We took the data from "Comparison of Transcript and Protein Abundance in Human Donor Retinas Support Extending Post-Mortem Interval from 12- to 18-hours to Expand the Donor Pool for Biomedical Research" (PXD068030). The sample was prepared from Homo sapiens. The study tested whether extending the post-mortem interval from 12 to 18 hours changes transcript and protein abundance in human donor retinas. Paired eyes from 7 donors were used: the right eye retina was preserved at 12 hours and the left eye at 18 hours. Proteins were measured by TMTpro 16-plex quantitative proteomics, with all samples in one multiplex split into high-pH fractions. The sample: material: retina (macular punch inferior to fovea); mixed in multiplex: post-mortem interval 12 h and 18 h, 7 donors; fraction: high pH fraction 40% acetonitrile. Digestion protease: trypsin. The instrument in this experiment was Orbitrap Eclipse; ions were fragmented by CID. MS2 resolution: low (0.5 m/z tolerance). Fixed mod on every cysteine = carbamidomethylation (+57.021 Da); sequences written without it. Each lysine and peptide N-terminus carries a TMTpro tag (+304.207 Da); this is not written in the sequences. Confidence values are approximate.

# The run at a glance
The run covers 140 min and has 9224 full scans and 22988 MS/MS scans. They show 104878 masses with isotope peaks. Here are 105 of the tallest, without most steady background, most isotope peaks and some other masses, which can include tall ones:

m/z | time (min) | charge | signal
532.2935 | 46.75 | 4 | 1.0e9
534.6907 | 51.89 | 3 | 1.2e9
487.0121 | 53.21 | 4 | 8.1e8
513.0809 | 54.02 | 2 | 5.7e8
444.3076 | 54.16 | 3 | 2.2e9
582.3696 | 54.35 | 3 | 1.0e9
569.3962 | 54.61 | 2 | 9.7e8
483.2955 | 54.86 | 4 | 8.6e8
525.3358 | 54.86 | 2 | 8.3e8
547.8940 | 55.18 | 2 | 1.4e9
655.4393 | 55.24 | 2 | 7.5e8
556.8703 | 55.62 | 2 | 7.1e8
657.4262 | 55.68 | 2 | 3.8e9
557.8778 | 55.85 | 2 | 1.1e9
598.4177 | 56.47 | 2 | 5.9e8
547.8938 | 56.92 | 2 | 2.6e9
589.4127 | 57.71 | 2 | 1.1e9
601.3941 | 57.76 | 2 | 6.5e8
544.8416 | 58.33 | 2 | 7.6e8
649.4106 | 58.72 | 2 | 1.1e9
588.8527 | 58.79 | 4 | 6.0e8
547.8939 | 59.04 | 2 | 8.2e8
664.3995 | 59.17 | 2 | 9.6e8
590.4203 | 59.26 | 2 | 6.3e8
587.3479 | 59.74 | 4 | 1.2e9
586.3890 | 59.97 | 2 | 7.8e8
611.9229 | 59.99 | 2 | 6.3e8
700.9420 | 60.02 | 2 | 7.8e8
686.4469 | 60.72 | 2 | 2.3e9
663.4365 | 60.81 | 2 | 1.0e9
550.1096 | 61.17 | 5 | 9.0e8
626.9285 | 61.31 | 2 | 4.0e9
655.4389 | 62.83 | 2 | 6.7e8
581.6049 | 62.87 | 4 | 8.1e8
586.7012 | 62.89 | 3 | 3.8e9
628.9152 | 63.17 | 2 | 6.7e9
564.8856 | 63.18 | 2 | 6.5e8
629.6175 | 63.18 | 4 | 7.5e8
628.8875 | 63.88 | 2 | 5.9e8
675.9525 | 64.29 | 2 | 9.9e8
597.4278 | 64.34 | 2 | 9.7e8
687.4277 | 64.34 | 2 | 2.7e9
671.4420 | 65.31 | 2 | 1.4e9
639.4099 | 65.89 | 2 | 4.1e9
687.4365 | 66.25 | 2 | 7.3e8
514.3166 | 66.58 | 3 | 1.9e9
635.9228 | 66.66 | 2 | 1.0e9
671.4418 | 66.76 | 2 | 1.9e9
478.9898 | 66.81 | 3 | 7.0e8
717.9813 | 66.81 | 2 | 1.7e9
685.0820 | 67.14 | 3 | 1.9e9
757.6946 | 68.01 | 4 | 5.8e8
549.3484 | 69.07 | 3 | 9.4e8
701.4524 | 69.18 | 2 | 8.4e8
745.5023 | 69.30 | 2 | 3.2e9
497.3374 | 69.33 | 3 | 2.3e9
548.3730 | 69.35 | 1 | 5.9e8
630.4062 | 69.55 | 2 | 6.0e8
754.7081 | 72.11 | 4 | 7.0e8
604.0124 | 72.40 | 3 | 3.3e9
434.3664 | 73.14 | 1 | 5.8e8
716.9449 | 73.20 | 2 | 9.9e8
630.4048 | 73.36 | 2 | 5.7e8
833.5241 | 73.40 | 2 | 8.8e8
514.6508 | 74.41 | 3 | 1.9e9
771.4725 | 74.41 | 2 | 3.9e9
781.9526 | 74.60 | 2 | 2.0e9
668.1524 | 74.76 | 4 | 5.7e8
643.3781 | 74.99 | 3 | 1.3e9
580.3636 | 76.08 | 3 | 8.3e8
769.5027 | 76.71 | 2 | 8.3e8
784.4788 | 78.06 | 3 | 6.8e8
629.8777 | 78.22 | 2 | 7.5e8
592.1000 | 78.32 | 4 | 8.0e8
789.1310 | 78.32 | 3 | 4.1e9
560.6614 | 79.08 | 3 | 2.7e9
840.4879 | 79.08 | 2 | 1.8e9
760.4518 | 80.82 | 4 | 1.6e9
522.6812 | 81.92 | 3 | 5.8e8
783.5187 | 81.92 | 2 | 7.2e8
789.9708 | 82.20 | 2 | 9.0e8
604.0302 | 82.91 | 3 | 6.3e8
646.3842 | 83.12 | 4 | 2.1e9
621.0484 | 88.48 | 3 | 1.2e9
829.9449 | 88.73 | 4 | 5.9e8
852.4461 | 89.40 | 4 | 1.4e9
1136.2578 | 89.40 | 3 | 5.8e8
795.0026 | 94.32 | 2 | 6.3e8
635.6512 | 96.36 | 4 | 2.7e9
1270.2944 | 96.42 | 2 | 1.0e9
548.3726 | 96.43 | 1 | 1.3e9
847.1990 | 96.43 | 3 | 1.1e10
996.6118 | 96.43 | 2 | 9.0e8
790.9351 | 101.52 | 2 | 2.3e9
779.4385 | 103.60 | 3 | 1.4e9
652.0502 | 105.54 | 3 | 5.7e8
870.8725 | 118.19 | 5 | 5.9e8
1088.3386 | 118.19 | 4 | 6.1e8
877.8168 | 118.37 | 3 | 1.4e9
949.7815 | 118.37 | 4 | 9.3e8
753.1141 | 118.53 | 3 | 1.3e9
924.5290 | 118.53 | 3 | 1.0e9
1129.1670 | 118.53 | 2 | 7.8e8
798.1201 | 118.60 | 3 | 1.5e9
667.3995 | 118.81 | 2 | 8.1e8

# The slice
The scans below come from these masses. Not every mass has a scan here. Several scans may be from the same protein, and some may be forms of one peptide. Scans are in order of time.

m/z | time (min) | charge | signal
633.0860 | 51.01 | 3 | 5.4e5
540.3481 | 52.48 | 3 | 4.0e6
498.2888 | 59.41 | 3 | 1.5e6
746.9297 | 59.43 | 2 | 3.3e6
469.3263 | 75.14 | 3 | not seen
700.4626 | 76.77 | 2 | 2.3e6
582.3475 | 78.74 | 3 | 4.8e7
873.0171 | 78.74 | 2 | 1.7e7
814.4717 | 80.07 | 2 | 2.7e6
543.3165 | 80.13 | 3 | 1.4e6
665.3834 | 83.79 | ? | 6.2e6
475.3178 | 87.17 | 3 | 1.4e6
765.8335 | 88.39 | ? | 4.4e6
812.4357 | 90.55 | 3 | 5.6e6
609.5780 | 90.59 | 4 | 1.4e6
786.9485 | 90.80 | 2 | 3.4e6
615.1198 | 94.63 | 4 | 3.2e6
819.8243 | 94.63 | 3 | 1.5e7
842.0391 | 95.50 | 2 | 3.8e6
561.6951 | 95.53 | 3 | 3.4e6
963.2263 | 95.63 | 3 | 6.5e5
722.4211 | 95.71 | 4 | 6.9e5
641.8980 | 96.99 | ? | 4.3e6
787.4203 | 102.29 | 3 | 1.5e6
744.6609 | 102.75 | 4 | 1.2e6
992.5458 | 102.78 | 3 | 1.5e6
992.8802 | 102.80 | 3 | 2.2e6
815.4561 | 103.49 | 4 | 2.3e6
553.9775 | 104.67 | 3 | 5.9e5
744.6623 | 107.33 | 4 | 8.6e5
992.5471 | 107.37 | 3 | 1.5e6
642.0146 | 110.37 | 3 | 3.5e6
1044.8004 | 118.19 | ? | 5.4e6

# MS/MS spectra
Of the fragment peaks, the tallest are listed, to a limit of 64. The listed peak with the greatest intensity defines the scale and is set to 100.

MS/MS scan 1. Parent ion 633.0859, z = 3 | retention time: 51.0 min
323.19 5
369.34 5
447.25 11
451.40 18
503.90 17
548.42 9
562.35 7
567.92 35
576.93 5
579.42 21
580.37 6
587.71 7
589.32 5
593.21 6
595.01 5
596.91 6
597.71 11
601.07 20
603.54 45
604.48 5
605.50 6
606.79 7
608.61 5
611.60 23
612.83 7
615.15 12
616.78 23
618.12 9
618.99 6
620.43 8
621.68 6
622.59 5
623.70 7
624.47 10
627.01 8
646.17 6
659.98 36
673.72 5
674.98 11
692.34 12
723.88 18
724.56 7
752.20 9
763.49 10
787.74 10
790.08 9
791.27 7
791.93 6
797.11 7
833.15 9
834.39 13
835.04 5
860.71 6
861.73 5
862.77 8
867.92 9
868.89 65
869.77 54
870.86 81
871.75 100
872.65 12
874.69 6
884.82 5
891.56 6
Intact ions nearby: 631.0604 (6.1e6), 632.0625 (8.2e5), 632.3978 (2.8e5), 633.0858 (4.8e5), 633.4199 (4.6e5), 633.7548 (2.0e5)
Top hit: KGVIQAIQK (0.99)
Source protein: Reticulon-4 (RTN4, Q9NQC3)
Marked peaks: 451.40 is y1, 579.42 is y2, 692.34 is y3, 763.49 is y4, 891.56 is y5, 447.25 is b3^2+, 503.90 is b4^2+, 567.92 is b5^2+, 603.54 is b6^2+, 659.98 is b7^2+, 723.88 is b8^2+, 580.37 is y2 isotope

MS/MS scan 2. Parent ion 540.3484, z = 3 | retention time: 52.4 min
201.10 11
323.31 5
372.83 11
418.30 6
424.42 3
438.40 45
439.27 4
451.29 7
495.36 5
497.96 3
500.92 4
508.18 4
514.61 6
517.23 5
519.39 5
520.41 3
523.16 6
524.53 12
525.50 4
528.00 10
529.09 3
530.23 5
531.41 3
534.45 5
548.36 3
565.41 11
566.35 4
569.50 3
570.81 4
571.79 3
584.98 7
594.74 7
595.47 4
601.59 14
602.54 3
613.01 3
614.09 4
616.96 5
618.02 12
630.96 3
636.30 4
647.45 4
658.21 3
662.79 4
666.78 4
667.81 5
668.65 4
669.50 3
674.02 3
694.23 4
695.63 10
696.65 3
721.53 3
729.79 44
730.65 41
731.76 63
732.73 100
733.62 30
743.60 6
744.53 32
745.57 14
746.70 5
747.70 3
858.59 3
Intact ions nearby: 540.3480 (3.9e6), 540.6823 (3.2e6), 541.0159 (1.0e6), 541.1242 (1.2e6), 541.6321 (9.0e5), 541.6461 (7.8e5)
Top hit: LFPGRPPVK (0.95)
Source protein: Sulfhydryl oxidase 2 (QSOX2, Q6ZRP7)
Marked peaks: 451.29 is y1, 647.45 is y3, 744.53 is y4, 372.83 is y4^2+, 528.00 is y7^2+, 601.59 is y8^2+, 418.30 is b1, 565.41 is b2, 438.40 is b5^2+, 566.35 is b2 isotope, 745.57 is y4 isotope

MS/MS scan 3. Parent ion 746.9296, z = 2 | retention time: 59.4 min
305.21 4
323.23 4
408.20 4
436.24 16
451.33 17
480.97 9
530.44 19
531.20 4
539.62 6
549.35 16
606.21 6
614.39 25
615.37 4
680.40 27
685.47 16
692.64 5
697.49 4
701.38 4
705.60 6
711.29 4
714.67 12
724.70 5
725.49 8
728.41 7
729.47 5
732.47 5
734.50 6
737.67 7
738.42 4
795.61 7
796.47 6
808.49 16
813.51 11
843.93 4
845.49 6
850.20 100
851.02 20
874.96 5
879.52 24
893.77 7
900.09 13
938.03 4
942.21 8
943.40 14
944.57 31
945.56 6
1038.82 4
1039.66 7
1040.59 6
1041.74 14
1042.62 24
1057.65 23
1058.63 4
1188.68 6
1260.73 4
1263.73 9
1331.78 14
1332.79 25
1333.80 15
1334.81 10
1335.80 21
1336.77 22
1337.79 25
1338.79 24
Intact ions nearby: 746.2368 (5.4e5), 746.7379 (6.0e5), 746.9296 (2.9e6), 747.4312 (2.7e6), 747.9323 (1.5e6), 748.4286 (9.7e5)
Top hit: MLMQAYK (0.99)
Source protein: LanC-like protein 2 (LANCL2, Q9NS86)
Marked peaks: 451.33 is y1, 614.39 is y2, 685.47 is y3, 813.51 is y4, 944.57 is y5, 1057.65 is y6, 436.24 is b1, 549.35 is b2, 680.40 is b3, 808.49 is b4, 879.52 is b5, 1042.62 is b6, 1039.66 is y6-H2O, 408.20 is a1, 615.37 is y2 isotope, 945.56 is y5 isotope, 1058.63 is y6 isotope

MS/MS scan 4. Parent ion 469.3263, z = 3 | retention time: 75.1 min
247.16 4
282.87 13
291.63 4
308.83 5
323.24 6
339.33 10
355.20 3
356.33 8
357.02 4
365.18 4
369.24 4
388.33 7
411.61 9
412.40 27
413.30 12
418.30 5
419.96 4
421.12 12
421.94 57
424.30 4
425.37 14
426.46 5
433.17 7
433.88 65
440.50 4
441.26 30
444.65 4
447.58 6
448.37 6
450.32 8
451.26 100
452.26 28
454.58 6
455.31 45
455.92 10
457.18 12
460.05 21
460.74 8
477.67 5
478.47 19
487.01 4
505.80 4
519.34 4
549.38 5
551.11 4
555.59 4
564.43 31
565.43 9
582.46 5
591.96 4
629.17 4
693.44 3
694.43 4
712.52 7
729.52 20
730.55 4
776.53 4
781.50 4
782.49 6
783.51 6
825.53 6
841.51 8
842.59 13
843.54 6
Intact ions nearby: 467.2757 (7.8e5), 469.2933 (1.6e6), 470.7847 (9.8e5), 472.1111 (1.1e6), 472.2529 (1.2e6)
Top hit: TLPILLK (0.65); else LTPLILK (0.25)
Source protein: Lysosomal-trafficking regulator (LYST, Q99698), if the peptide is right
Marked peaks (first sequence): 451.26 is y1, 564.43 is y2, 282.87 is y2^2+, 339.33 is y3^2+, 519.34 is b2, 729.52 is b4, 842.59 is b5, 421.94 is b5^2+, 478.47 is b6^2+, 356.33 is b4-H2O^2+, 452.26 is y1 isotope, 565.43 is y2 isotope, 730.55 is b4 isotope, 843.54 is b5 isotope

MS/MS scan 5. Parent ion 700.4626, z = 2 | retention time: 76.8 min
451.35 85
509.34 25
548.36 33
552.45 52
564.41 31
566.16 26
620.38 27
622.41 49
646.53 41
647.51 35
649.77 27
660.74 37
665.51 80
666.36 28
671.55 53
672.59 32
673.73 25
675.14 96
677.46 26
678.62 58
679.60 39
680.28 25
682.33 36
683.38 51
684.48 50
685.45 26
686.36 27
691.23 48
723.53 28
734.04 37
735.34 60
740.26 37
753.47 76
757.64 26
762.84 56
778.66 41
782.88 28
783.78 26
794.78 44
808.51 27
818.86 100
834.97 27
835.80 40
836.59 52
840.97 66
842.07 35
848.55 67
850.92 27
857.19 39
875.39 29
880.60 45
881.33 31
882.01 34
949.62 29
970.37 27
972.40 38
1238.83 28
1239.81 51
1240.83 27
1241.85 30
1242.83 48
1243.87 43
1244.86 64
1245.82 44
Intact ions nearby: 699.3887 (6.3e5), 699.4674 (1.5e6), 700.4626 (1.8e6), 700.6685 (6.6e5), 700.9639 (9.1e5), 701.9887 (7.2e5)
Top hit: GFLLLTK (0.95)
Source protein: Lysosomal-trafficking regulator (LYST, Q99698)
Marked peaks: 451.35 is y1, 552.45 is y2, 665.51 is y3, 778.66 is y4, 509.34 is b2, 622.41 is b3, 848.55 is b5, 949.62 is b6, 666.36 is y3 isotope

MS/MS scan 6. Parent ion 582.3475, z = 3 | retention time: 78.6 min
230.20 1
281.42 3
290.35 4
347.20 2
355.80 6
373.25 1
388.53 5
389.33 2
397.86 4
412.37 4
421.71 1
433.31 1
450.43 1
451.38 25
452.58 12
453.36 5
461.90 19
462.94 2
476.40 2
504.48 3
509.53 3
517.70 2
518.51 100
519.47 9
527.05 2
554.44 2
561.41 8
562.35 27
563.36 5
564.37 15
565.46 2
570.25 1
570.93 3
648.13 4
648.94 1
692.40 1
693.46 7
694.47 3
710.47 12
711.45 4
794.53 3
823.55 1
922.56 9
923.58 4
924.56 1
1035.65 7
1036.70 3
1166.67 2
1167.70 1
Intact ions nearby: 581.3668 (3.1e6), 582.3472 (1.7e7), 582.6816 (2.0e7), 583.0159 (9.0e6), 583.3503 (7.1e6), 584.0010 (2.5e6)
Top hit: QFLTQLMQK (0.99)
Source protein: Splicing factor 3A subunit 1 (SF3A1, Q15459)
Marked peaks: 451.38 is y1, 290.35 is y2^2+, 710.47 is y3, 355.80 is y3^2+, 823.55 is y4, 412.37 is y4^2+, 476.40 is y5^2+, 794.53 is b4, 397.86 is b4^2+, 922.56 is b5, 461.90 is b5^2+, 1035.65 is b6, 518.51 is b6^2+, 1166.67 is b7, 561.41 is y2-H2O, 509.53 is b6-H2O^2+, 562.35 is b2-H2O or y2-NH3, 711.45 is y3 isotope, 923.58 is b5 isotope, 1036.70 is b6 isotope, 1167.70 is b7 isotope

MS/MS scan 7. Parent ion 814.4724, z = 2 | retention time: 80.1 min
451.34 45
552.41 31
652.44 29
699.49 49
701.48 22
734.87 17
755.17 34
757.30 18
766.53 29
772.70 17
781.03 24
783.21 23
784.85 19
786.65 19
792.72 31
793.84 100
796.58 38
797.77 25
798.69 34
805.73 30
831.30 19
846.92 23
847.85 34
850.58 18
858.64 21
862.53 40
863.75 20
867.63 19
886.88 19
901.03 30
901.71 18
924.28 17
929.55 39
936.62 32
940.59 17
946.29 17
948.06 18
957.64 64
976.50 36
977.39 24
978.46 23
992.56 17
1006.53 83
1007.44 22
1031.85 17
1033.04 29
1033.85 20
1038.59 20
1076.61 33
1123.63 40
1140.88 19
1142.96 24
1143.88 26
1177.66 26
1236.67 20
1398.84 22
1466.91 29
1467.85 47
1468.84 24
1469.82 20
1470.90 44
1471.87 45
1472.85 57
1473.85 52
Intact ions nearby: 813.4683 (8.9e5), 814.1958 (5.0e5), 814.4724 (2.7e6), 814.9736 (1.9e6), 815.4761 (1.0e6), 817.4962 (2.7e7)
Top hit: SLFNYFTK (0.99)
Source protein: Splicing factor 3A subunit 1 (SF3A1, Q15459)
Marked peaks: 451.34 is y1, 552.41 is y2, 699.49 is y3, 862.53 is y4, 976.50 is y5, 1123.63 is y6, 1236.67 is y7, 652.44 is b3, 766.53 is b4, 929.55 is b5, 1076.61 is b6, 1177.66 is b7, 805.73 is parent-H2O^2+, 977.39 is y5 isotope

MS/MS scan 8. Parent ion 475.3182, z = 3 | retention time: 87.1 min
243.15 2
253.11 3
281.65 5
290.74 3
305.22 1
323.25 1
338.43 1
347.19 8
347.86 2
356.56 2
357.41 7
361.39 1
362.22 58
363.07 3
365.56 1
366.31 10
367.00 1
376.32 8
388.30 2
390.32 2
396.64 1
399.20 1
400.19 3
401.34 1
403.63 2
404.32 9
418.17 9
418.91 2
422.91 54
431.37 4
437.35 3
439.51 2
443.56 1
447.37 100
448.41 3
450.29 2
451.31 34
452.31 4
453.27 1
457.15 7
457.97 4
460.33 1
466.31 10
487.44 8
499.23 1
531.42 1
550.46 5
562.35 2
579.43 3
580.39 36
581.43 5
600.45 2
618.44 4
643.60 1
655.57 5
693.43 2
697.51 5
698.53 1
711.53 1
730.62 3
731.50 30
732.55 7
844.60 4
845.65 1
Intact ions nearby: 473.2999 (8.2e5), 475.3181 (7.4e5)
Top hit: LLSLLEK (0.65); else LISLIEK (0.35)
Source protein: Lysosomal-trafficking regulator (LYST, Q99698) (or a close relative)
Marked peaks (first sequence): 451.31 is y1, 580.39 is y2, 290.74 is y2^2+, 347.19 is y3^2+, 447.37 is y5^2+, 418.17 is b1, 618.44 is b3, 731.50 is b4, 366.31 is b4^2+, 844.60 is b5, 422.91 is b5^2+, 487.44 is b6^2+, 452.31 is y1 isotope, 581.43 is y2 isotope, 732.55 is b4 isotope, 845.65 is b5 isotope

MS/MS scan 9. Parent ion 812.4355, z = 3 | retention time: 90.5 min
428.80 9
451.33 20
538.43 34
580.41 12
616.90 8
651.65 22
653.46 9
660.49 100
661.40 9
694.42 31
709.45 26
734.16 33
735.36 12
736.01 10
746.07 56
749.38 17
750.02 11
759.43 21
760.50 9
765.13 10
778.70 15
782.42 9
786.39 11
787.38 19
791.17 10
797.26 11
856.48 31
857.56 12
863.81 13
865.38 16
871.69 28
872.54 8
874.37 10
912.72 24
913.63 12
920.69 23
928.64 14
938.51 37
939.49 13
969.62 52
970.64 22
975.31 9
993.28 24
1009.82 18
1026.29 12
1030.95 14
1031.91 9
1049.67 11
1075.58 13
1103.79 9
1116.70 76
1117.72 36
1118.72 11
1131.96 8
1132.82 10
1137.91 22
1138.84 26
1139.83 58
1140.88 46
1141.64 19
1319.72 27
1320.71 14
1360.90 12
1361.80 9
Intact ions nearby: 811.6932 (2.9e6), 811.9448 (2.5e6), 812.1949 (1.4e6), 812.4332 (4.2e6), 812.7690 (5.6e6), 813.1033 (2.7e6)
Top hit: IYQFLFPFHEDNEK (0.99)
Source protein: Clusterin-like protein 1 (CLUL1, Q15846)
Marked peaks: 451.33 is y1, 580.41 is y2, 694.42 is y3, 938.51 is y5, 1075.58 is y6, 538.43 is y6^2+, 1319.72 is y8, 660.49 is y8^2+, 734.16 is y9^2+, 1009.82 is y13^2+, 709.45 is b3, 856.48 is b4, 969.62 is b5, 1116.70 is b6, 1360.90 is b8, 749.38 is b9^2+, 871.69 is b11^2+, 928.64 is b12^2+, 993.28 is b13^2+, 857.56 is b4 isotope, 939.49 is y5 isotope, 970.64 is b5 isotope, 1117.72 is b6 isotope, 1320.71 is y8 isotope, 1361.80 is b8 isotope

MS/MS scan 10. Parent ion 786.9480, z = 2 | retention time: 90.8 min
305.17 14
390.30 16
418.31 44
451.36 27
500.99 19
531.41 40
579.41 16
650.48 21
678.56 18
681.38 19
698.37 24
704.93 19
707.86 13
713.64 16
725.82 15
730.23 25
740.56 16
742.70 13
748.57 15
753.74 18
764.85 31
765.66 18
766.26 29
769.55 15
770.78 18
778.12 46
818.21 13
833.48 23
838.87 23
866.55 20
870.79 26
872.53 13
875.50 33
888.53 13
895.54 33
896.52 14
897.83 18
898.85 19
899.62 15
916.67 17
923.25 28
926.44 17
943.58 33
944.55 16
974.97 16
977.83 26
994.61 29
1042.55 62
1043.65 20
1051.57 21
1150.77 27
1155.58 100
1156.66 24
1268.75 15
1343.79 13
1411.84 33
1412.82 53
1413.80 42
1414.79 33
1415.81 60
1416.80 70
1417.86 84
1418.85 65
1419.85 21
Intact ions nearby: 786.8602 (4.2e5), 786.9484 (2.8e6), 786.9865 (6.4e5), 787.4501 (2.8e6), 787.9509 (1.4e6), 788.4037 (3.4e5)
Top hit: LLFNMAGVTFR (0.99)
Source protein: Deoxycytidylate deaminase (DCTD, P32321)
Marked peaks: 579.41 is y5, 895.54 is y8, 1042.55 is y9, 1155.58 is y10, 418.31 is b1, 531.41 is b2, 678.56 is b3, 994.61 is b6, 1051.57 is b7, 1150.77 is b8, 305.17 is y2-NH3, 390.30 is a1, 650.48 is a3 or y6, 778.12 is parent-H2O^2+, 896.52 is y8 isotope, 1043.65 is y9 isotope, 1156.66 is y10 isotope

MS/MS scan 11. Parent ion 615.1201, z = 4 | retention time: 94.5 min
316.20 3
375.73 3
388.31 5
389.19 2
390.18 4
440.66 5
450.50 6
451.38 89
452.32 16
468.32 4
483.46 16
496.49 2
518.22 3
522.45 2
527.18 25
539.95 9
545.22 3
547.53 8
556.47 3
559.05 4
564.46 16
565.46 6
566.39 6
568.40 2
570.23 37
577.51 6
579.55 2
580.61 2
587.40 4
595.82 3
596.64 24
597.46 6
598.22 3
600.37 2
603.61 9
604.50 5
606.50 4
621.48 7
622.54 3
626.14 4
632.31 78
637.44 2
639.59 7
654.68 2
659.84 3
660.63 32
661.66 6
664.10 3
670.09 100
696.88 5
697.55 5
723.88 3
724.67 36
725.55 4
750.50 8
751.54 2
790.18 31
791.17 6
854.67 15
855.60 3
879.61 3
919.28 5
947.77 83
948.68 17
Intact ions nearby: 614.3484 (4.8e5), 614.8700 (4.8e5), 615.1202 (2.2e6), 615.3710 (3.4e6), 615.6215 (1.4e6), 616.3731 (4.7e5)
Top hit: IKDLLQQMEEGLK (0.99)
Source protein: LanC-like protein 2 (LANCL2, Q9NS86)
Marked peaks: 451.38 is y1, 564.46 is y2, 621.48 is y3, 750.50 is y4, 879.61 is y5, 570.23 is y7^2+, 483.46 is b3^2+, 539.95 is b4^2+, 596.64 is b5^2+, 660.63 is b6^2+, 724.67 is b7^2+, 790.18 is b8^2+, 854.67 is b9^2+, 947.77 is b11^2+, 547.53 is y2-NH3, 603.61 is y3-H2O, 452.32 is y1 isotope, 565.46 is y2 isotope, 622.54 is y3 isotope, 751.54 is y4 isotope

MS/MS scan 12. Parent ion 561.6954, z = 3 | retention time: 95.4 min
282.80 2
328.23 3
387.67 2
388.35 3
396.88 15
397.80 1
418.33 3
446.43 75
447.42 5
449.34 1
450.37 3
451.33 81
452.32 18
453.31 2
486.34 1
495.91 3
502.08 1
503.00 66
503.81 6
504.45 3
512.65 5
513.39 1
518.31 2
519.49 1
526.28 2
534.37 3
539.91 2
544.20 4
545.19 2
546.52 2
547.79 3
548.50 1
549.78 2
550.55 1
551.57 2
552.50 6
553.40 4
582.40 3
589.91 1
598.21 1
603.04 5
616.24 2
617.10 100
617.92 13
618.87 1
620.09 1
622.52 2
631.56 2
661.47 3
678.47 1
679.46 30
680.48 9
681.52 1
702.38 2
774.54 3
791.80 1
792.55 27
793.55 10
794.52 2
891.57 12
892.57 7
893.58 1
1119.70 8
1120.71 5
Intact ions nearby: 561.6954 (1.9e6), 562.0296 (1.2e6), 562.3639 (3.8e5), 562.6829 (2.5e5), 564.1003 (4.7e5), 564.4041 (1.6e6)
Top hit: LFGGLVLDIK (0.99)
Source protein: Electroneutral sodium bicarbonate exchanger 1 (SLC4A8, Q2Y0W8)
Marked peaks: 451.33 is y1, 418.33 is b1, 1119.70 is b8, 617.10 is b9^2+, 546.52 is y2-H2O, 396.88 is b5^2+ or y4^2+, 446.43 is y5^2+ or b6^2+, 503.00 is y6^2+ or b7^2+, 679.46 is y3 or b4, 792.55 is y4 or b5, 891.57 is y5 or b6, 452.32 is y1 isotope, 1120.71 is b8 isotope

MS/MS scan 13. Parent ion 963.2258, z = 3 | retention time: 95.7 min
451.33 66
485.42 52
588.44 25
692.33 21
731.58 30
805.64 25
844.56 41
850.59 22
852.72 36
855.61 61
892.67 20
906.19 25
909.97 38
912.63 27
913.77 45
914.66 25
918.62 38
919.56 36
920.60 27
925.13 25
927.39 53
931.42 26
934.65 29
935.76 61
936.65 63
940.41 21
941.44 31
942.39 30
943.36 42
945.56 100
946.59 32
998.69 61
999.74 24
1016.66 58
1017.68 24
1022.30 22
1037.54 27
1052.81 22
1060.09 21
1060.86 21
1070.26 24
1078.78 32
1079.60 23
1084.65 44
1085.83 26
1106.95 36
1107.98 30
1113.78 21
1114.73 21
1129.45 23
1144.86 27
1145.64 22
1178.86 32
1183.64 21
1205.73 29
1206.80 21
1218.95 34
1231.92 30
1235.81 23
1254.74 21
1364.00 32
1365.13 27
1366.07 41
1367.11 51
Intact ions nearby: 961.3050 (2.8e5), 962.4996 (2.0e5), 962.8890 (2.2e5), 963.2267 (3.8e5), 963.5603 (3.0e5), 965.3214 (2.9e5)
Top hit: LISLLTAPVYEQAVDGGPGLHK with an M+1 precursor (0.99)
Source protein: Cullin-associated NEDD8-dissociated protein 2 (CAND2, O75155)
Marked peaks: 451.33 is y1, 588.44 is y2, 855.61 is y5, 912.63 is y6, 485.42 is y7^2+, 1084.65 is y8, 1183.64 is y9, 1254.74 is y10, 692.33 is y11^2+, 935.76 is y15^2+, 1022.30 is y17^2+, 1078.78 is y18^2+, 1178.86 is y20^2+, 731.58 is b4, 844.56 is b5, 945.56 is b6, 1113.78 is b8, 852.72 is b13^2+, 1218.95 is b21^2+, 998.69 is b7-H2O, 1016.66 is b7 or b17^2+, 946.59 is b6 isotope, 999.74 is b7-H2O isotope, 1085.83 is y8 isotope

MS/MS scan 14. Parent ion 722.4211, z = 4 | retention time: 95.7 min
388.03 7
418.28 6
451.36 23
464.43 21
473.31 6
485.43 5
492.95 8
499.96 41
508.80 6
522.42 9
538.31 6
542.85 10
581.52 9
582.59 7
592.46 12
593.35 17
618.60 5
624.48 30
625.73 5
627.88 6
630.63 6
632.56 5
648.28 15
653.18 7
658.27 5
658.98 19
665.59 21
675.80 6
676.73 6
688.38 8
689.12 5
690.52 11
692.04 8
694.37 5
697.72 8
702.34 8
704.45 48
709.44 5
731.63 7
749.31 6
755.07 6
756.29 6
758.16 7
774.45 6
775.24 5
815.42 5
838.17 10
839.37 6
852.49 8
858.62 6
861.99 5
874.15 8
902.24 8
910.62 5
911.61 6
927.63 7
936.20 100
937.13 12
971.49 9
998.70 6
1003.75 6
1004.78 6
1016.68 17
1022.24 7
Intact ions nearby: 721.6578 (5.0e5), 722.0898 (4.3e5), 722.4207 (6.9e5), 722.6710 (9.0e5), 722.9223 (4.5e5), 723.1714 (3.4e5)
Top hit: LISLLTAPVYEQAVDGGPGLHK (0.99)
Source protein: Cullin-associated NEDD8-dissociated protein 2 (CAND2, O75155)
Marked peaks: 451.36 is y1, 542.85 is y8^2+, 692.04 is y11^2+, 838.17 is y13^2+, 936.20 is y15^2+, 624.48 is y15^3+, 971.49 is y16^2+, 648.28 is y16^3+, 1022.24 is y17^2+, 418.28 is b1, 731.63 is b4, 852.49 is b13^2+, 998.70 is b7-H2O, 592.46 is y9^2+ or y14^3+, 1016.68 is b7 or b17^2+

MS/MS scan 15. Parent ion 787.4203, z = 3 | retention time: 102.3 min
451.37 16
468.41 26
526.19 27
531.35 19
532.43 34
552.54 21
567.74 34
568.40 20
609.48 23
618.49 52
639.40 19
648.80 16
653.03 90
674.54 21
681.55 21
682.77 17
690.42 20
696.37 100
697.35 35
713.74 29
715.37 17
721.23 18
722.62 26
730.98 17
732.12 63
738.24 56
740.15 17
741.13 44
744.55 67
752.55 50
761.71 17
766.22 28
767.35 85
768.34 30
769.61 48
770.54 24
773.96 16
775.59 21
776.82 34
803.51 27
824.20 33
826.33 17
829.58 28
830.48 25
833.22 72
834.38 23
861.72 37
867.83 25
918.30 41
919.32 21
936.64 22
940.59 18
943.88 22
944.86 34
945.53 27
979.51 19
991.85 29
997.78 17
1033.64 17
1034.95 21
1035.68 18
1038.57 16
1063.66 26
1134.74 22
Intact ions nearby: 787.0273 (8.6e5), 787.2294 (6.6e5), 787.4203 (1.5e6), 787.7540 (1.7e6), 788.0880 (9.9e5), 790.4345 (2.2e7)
Top hit: NVWVFLATSGTLAGIM(+15.99)GM(+15.99)R (0.90)
Source protein: Transmembrane protein 14C (TMEM14C, Q9P0S9)
Marked peaks: 526.19 is y4, 639.40 is y5, 696.37 is y6, 767.35 is y7, 1038.57 is y10, 803.51 is b4, 1063.66 is b6, 1134.74 is b7, 690.42 is b10^2+, 741.13 is b11^2+, 833.22 is b13^2+, 861.72 is b14^2+, 918.30 is b15^2+, 991.85 is b16^2+, 653.03 is b9-H2O^2+, 681.55 is b10-H2O^2+, 732.12 is b11-H2O^2+, 824.20 is b13-H2O^2+, 697.35 is y6 isotope, 768.34 is y7 isotope

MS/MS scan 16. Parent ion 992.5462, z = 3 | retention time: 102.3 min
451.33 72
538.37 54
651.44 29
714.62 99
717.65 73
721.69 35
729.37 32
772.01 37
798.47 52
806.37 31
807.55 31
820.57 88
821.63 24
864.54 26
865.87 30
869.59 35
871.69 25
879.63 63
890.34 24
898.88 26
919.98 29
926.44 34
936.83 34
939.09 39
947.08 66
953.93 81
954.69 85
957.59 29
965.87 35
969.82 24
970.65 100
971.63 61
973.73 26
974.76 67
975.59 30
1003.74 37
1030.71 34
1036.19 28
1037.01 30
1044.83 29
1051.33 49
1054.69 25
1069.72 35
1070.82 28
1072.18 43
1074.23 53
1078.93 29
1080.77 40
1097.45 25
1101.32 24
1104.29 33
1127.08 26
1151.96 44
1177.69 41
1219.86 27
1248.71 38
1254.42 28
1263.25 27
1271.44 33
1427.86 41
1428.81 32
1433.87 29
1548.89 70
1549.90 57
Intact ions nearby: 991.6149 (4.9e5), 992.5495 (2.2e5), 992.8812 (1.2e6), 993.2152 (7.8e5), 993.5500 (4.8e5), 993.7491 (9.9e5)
Top hit: LVATMPLFANADPNFVTAM(+15.99)LSK (0.99)
Source protein: Potassium/sodium hyperpolarization-activated cyclic nucleotide-gated channel 1 (HCN1, O60741)
Marked peaks: 451.33 is y1, 538.37 is y2, 651.44 is y3, 798.47 is y4, 869.59 is y5, 970.65 is y6, 1069.72 is y7, 1427.86 is y10, 772.01 is y11^2+, 864.54 is y13^2+, 973.73 is y15^2+, 1078.93 is y17^2+, 820.57 is b5, 1177.69 is b8, 1248.71 is b9, 1433.87 is b11, 717.65 is b11^2+, 1548.89 is b12, 953.93 is b15^2+, 1003.74 is b16^2+, 1219.86 is b20^2+, 1263.25 is b21^2+, 871.69 is b14-H2O^2+, 1080.77 is b18-H2O^2+, 1254.42 is b21-H2O^2+, 821.63 is b5 isotope, 971.63 is y6 isotope, 1070.82 is y7 isotope, 1428.81 is y10 isotope, 1549.90 is b12 isotope

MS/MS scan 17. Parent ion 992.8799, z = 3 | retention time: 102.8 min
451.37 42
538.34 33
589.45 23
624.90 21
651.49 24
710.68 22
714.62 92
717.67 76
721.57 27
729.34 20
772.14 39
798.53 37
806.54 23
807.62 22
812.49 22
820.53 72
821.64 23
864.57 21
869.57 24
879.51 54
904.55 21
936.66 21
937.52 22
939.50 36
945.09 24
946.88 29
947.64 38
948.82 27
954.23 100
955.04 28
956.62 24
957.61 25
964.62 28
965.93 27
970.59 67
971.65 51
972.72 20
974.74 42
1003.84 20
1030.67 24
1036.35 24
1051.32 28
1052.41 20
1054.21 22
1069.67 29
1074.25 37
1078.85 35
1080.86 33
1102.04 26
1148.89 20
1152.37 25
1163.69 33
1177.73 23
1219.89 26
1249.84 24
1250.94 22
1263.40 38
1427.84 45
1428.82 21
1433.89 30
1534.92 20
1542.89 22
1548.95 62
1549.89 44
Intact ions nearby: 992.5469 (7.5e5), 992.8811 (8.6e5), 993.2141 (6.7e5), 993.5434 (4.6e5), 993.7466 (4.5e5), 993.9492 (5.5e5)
Top hit: LVATMPLFANADPNFVTAM(+15.99)LSK with an M+1 precursor (0.98)
Source protein: Potassium/sodium hyperpolarization-activated cyclic nucleotide-gated channel 1 (HCN1, O60741)
Marked peaks: 451.37 is y1, 538.34 is y2, 651.49 is y3, 798.53 is y4, 869.57 is y5, 970.59 is y6, 1069.67 is y7, 1427.84 is y10, 714.62 is y10^2+, 1542.89 is y11, 772.14 is y11^2+, 864.57 is y13^2+, 1078.85 is y17^2+, 820.53 is b5, 1030.67 is b7, 1177.73 is b8, 1433.89 is b11, 717.67 is b11^2+, 1548.95 is b12, 954.23 is b15^2+, 1003.84 is b16^2+, 1054.21 is b17^2+, 1219.89 is b20^2+, 1263.40 is b21^2+, 964.62 is y15-H2O^2+, 945.09 is b15-H2O^2+, 1080.86 is b18-H2O^2+, 821.64 is b5 isotope, 971.65 is y6 isotope, 1428.82 is y10 isotope, 1549.89 is b12 isotope

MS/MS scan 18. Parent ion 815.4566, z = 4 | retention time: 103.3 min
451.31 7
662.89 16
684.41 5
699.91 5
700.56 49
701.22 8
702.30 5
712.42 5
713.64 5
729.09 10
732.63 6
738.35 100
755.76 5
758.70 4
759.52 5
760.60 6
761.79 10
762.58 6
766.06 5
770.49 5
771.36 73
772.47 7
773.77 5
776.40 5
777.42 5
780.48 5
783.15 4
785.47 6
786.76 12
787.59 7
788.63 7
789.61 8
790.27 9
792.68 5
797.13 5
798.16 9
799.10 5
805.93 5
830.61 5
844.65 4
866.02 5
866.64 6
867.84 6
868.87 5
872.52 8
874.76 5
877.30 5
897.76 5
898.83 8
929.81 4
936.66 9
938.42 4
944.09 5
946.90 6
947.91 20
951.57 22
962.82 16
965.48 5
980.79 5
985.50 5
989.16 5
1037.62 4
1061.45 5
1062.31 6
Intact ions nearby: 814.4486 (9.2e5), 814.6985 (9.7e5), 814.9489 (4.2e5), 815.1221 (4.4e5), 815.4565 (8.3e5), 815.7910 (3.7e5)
Top hit: no reliable match

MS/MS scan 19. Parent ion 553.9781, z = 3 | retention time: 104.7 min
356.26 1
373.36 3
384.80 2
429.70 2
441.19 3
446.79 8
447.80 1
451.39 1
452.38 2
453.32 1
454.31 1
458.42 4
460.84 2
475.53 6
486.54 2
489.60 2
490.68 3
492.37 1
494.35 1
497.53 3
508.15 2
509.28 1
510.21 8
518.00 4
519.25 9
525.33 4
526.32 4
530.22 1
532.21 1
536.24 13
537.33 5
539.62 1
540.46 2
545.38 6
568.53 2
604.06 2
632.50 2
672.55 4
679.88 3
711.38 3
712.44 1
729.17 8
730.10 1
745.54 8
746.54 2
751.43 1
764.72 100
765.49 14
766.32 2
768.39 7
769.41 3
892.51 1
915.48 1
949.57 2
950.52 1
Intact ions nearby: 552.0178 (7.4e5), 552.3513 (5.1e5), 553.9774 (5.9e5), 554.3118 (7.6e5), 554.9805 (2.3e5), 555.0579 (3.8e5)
Top hit: LVDLFGWAHLAN (0.99)
Source protein: Gamma-adducin (ADD3, Q9UEY8)
Marked peaks: 525.33 is y5, 711.38 is y6, 768.39 is y7, 384.80 is y7^2+, 458.42 is y8^2+, 632.50 is b3, 745.54 is b4, 446.79 is b5^2+, 949.57 is b6, 475.53 is b6^2+, 604.06 is b8^2+, 672.55 is b9^2+, 729.17 is b10^2+, 764.72 is b11^2+, 712.44 is y6 isotope, 746.54 is b4 isotope, 769.41 is y7 isotope, 950.52 is b6 isotope

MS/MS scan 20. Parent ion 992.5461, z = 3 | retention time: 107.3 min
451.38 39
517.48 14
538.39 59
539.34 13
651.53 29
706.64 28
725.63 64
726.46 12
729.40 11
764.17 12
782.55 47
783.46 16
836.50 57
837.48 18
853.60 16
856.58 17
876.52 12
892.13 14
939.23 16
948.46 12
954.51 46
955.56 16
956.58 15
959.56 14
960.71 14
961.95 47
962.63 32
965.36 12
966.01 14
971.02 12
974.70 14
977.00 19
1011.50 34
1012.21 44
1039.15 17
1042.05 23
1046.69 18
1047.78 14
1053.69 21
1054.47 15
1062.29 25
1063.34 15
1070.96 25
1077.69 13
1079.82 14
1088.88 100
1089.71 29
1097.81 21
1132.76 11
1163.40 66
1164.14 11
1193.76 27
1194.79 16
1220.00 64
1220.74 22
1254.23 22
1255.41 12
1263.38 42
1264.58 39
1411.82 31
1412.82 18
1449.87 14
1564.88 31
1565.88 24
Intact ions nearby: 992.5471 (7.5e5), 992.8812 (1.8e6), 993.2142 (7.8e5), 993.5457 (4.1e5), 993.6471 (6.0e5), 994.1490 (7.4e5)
Same precursor as scan 16, but 5 min later. A modification may sit on another residue here, which would move the fragments between the two sites. Shared peaks include scan 16's b20^2+, b21^2+, y1, y2 and y3.
Top hit: LVATM(+15.99)PLFANADPNFVTAMLSK (0.99)
Source protein: Potassium/sodium hyperpolarization-activated cyclic nucleotide-gated channel 1 (HCN1, O60741)
Marked peaks: 451.38 is y1, 538.39 is y2, 651.53 is y3, 782.55 is y4, 853.60 is y5, 954.51 is y6, 1053.69 is y7, 1411.82 is y10, 706.64 is y10^2+, 764.17 is y11^2+, 856.58 is y13^2+, 892.13 is y14^2+, 1070.96 is y17^2+, 517.48 is b2, 836.50 is b5, 1046.69 is b7, 1193.76 is b8, 1449.87 is b11, 725.63 is b11^2+, 1564.88 is b12, 961.95 is b15^2+, 1011.50 is b16^2+, 1062.29 is b17^2+, 1097.81 is b18^2+, 1163.40 is b19^2+, 1220.00 is b20^2+, 1263.38 is b21^2+, 1088.88 is b18-H2O^2+, 1254.23 is b21-H2O^2+, 539.34 is y2 isotope, 783.46 is y4 isotope, 837.48 is b5 isotope, 955.56 is y6 isotope, 1047.78 is b7 isotope, 1412.82 is y10 isotope, 1565.88 is b12 isotope

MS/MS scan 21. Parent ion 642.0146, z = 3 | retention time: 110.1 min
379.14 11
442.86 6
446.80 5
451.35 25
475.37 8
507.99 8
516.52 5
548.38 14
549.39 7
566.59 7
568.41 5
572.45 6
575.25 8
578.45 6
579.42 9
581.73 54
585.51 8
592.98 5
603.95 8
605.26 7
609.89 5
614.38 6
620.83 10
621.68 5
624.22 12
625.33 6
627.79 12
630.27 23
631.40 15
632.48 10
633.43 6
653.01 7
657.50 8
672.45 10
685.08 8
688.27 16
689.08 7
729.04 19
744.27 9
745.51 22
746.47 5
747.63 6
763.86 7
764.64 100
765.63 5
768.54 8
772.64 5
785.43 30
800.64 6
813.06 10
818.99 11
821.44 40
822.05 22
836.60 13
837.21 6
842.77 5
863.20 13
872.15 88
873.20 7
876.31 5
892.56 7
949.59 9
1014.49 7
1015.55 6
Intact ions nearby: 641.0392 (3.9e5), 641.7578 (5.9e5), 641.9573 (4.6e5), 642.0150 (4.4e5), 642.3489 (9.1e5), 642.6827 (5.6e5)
Relative to scan 19, this peptide measures about 264.11 Da heavier. The peaks in common include scan 19's b4, b6, b8^2+, b9^2+, b10^2+ and b11^2+.
Top hit: LVDLFGWAHLANTY (0.99)
Source protein: Gamma-adducin (ADD3, Q9UEY8)
Marked peaks: 745.51 is b4, 892.56 is b5, 949.59 is b6, 568.41 is b7^2+, 603.95 is b8^2+, 672.45 is b9^2+, 729.04 is b10^2+, 764.64 is b11^2+, 821.44 is b12^2+, 872.15 is b13^2+, 379.14 is y3-H2O, 507.99 is y9-H2O^2+, 614.38 is b3-H2O, 863.20 is b13-H2O^2+, 746.47 is b4 isotope

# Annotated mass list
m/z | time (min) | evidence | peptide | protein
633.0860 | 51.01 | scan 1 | KGVIQAIQK | RTN4
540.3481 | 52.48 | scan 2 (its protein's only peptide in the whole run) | LFPGRPPVK | QSOX2 (rests on one peptide)
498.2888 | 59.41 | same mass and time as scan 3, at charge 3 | MLMQAYK | LANCL2
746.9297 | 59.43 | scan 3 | MLMQAYK | LANCL2
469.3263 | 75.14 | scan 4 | TLPILLK (uncertain) | LYST, if the peptide is right
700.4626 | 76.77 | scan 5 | GFLLLTK | LYST
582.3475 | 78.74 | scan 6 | QFLTQLMQK | SF3A1
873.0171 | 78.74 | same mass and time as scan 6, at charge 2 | QFLTQLMQK | SF3A1
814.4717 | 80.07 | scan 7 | SLFNYFTK | SF3A1
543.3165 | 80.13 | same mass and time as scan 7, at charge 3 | SLFNYFTK | SF3A1
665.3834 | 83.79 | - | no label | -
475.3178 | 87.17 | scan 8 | LLSLLEK (I or L uncertain) | LYST (or a close relative)
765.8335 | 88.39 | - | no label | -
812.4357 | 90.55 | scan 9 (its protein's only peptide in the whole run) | IYQFLFPFHEDNEK | CLUL1 (rests on one peptide)
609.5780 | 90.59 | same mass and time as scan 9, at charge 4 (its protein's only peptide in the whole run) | IYQFLFPFHEDNEK | CLUL1 (rests on one peptide)
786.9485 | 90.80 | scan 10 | LLFNMAGVTFR | DCTD
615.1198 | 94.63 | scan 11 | IKDLLQQMEEGLK | LANCL2
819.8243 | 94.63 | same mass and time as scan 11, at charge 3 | IKDLLQQMEEGLK | LANCL2
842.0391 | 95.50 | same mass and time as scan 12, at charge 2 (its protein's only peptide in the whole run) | LFGGLVLDIK | SLC4A8 (rests on one peptide)
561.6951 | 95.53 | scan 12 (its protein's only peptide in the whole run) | LFGGLVLDIK | SLC4A8 (rests on one peptide)
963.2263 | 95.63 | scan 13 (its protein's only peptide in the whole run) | LISLLTAPVYEQAVDGGPGLHK with an M+1 precursor | CAND2 (rests on one peptide)
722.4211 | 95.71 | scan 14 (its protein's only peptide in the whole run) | LISLLTAPVYEQAVDGGPGLHK | CAND2 (rests on one peptide)
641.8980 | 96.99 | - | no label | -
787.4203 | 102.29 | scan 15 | NVWVFLATSGTLAGIM(+15.99)GM(+15.99)R | TMEM14C
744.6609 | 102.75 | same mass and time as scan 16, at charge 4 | LVATMPLFANADPNFVTAM(+15.99)LSK | HCN1
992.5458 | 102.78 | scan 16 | LVATMPLFANADPNFVTAM(+15.99)LSK | HCN1
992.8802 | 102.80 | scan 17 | LVATMPLFANADPNFVTAM(+15.99)LSK with an M+1 precursor | HCN1
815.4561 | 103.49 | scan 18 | no label | -
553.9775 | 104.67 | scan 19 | LVDLFGWAHLAN | ADD3
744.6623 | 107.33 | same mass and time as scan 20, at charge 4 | LVATM(+15.99)PLFANADPNFVTAMLSK | HCN1
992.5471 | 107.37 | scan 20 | LVATM(+15.99)PLFANADPNFVTAMLSK | HCN1
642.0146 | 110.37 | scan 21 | LVDLFGWAHLANTY | ADD3
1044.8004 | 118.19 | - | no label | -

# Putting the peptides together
- Scans 3 and 11: 2 peptides of LanC-like protein 2 (LANCL2, Q9NS86). These scans cover residues 81-93 and 330-336 of its 450 residues.
- Scans 5 and 8: 2 peptides of Lysosomal-trafficking regulator (LYST, Q99698). These scans cover residues 51-57 and 261-267 of its 3801 residues. 1 of the peptides could also come from a close relative. Scan 4 may belong here too.
- Scans 6 and 7: 2 peptides of Splicing factor 3A subunit 1 (SF3A1, Q15459). These scans cover residues 180-188 and 203-210 of its 793 residues.
- Scans 19 and 21: 2 peptides of Gamma-adducin (ADD3, Q9UEY8). These scans cover residues 147-160 of its 706 residues.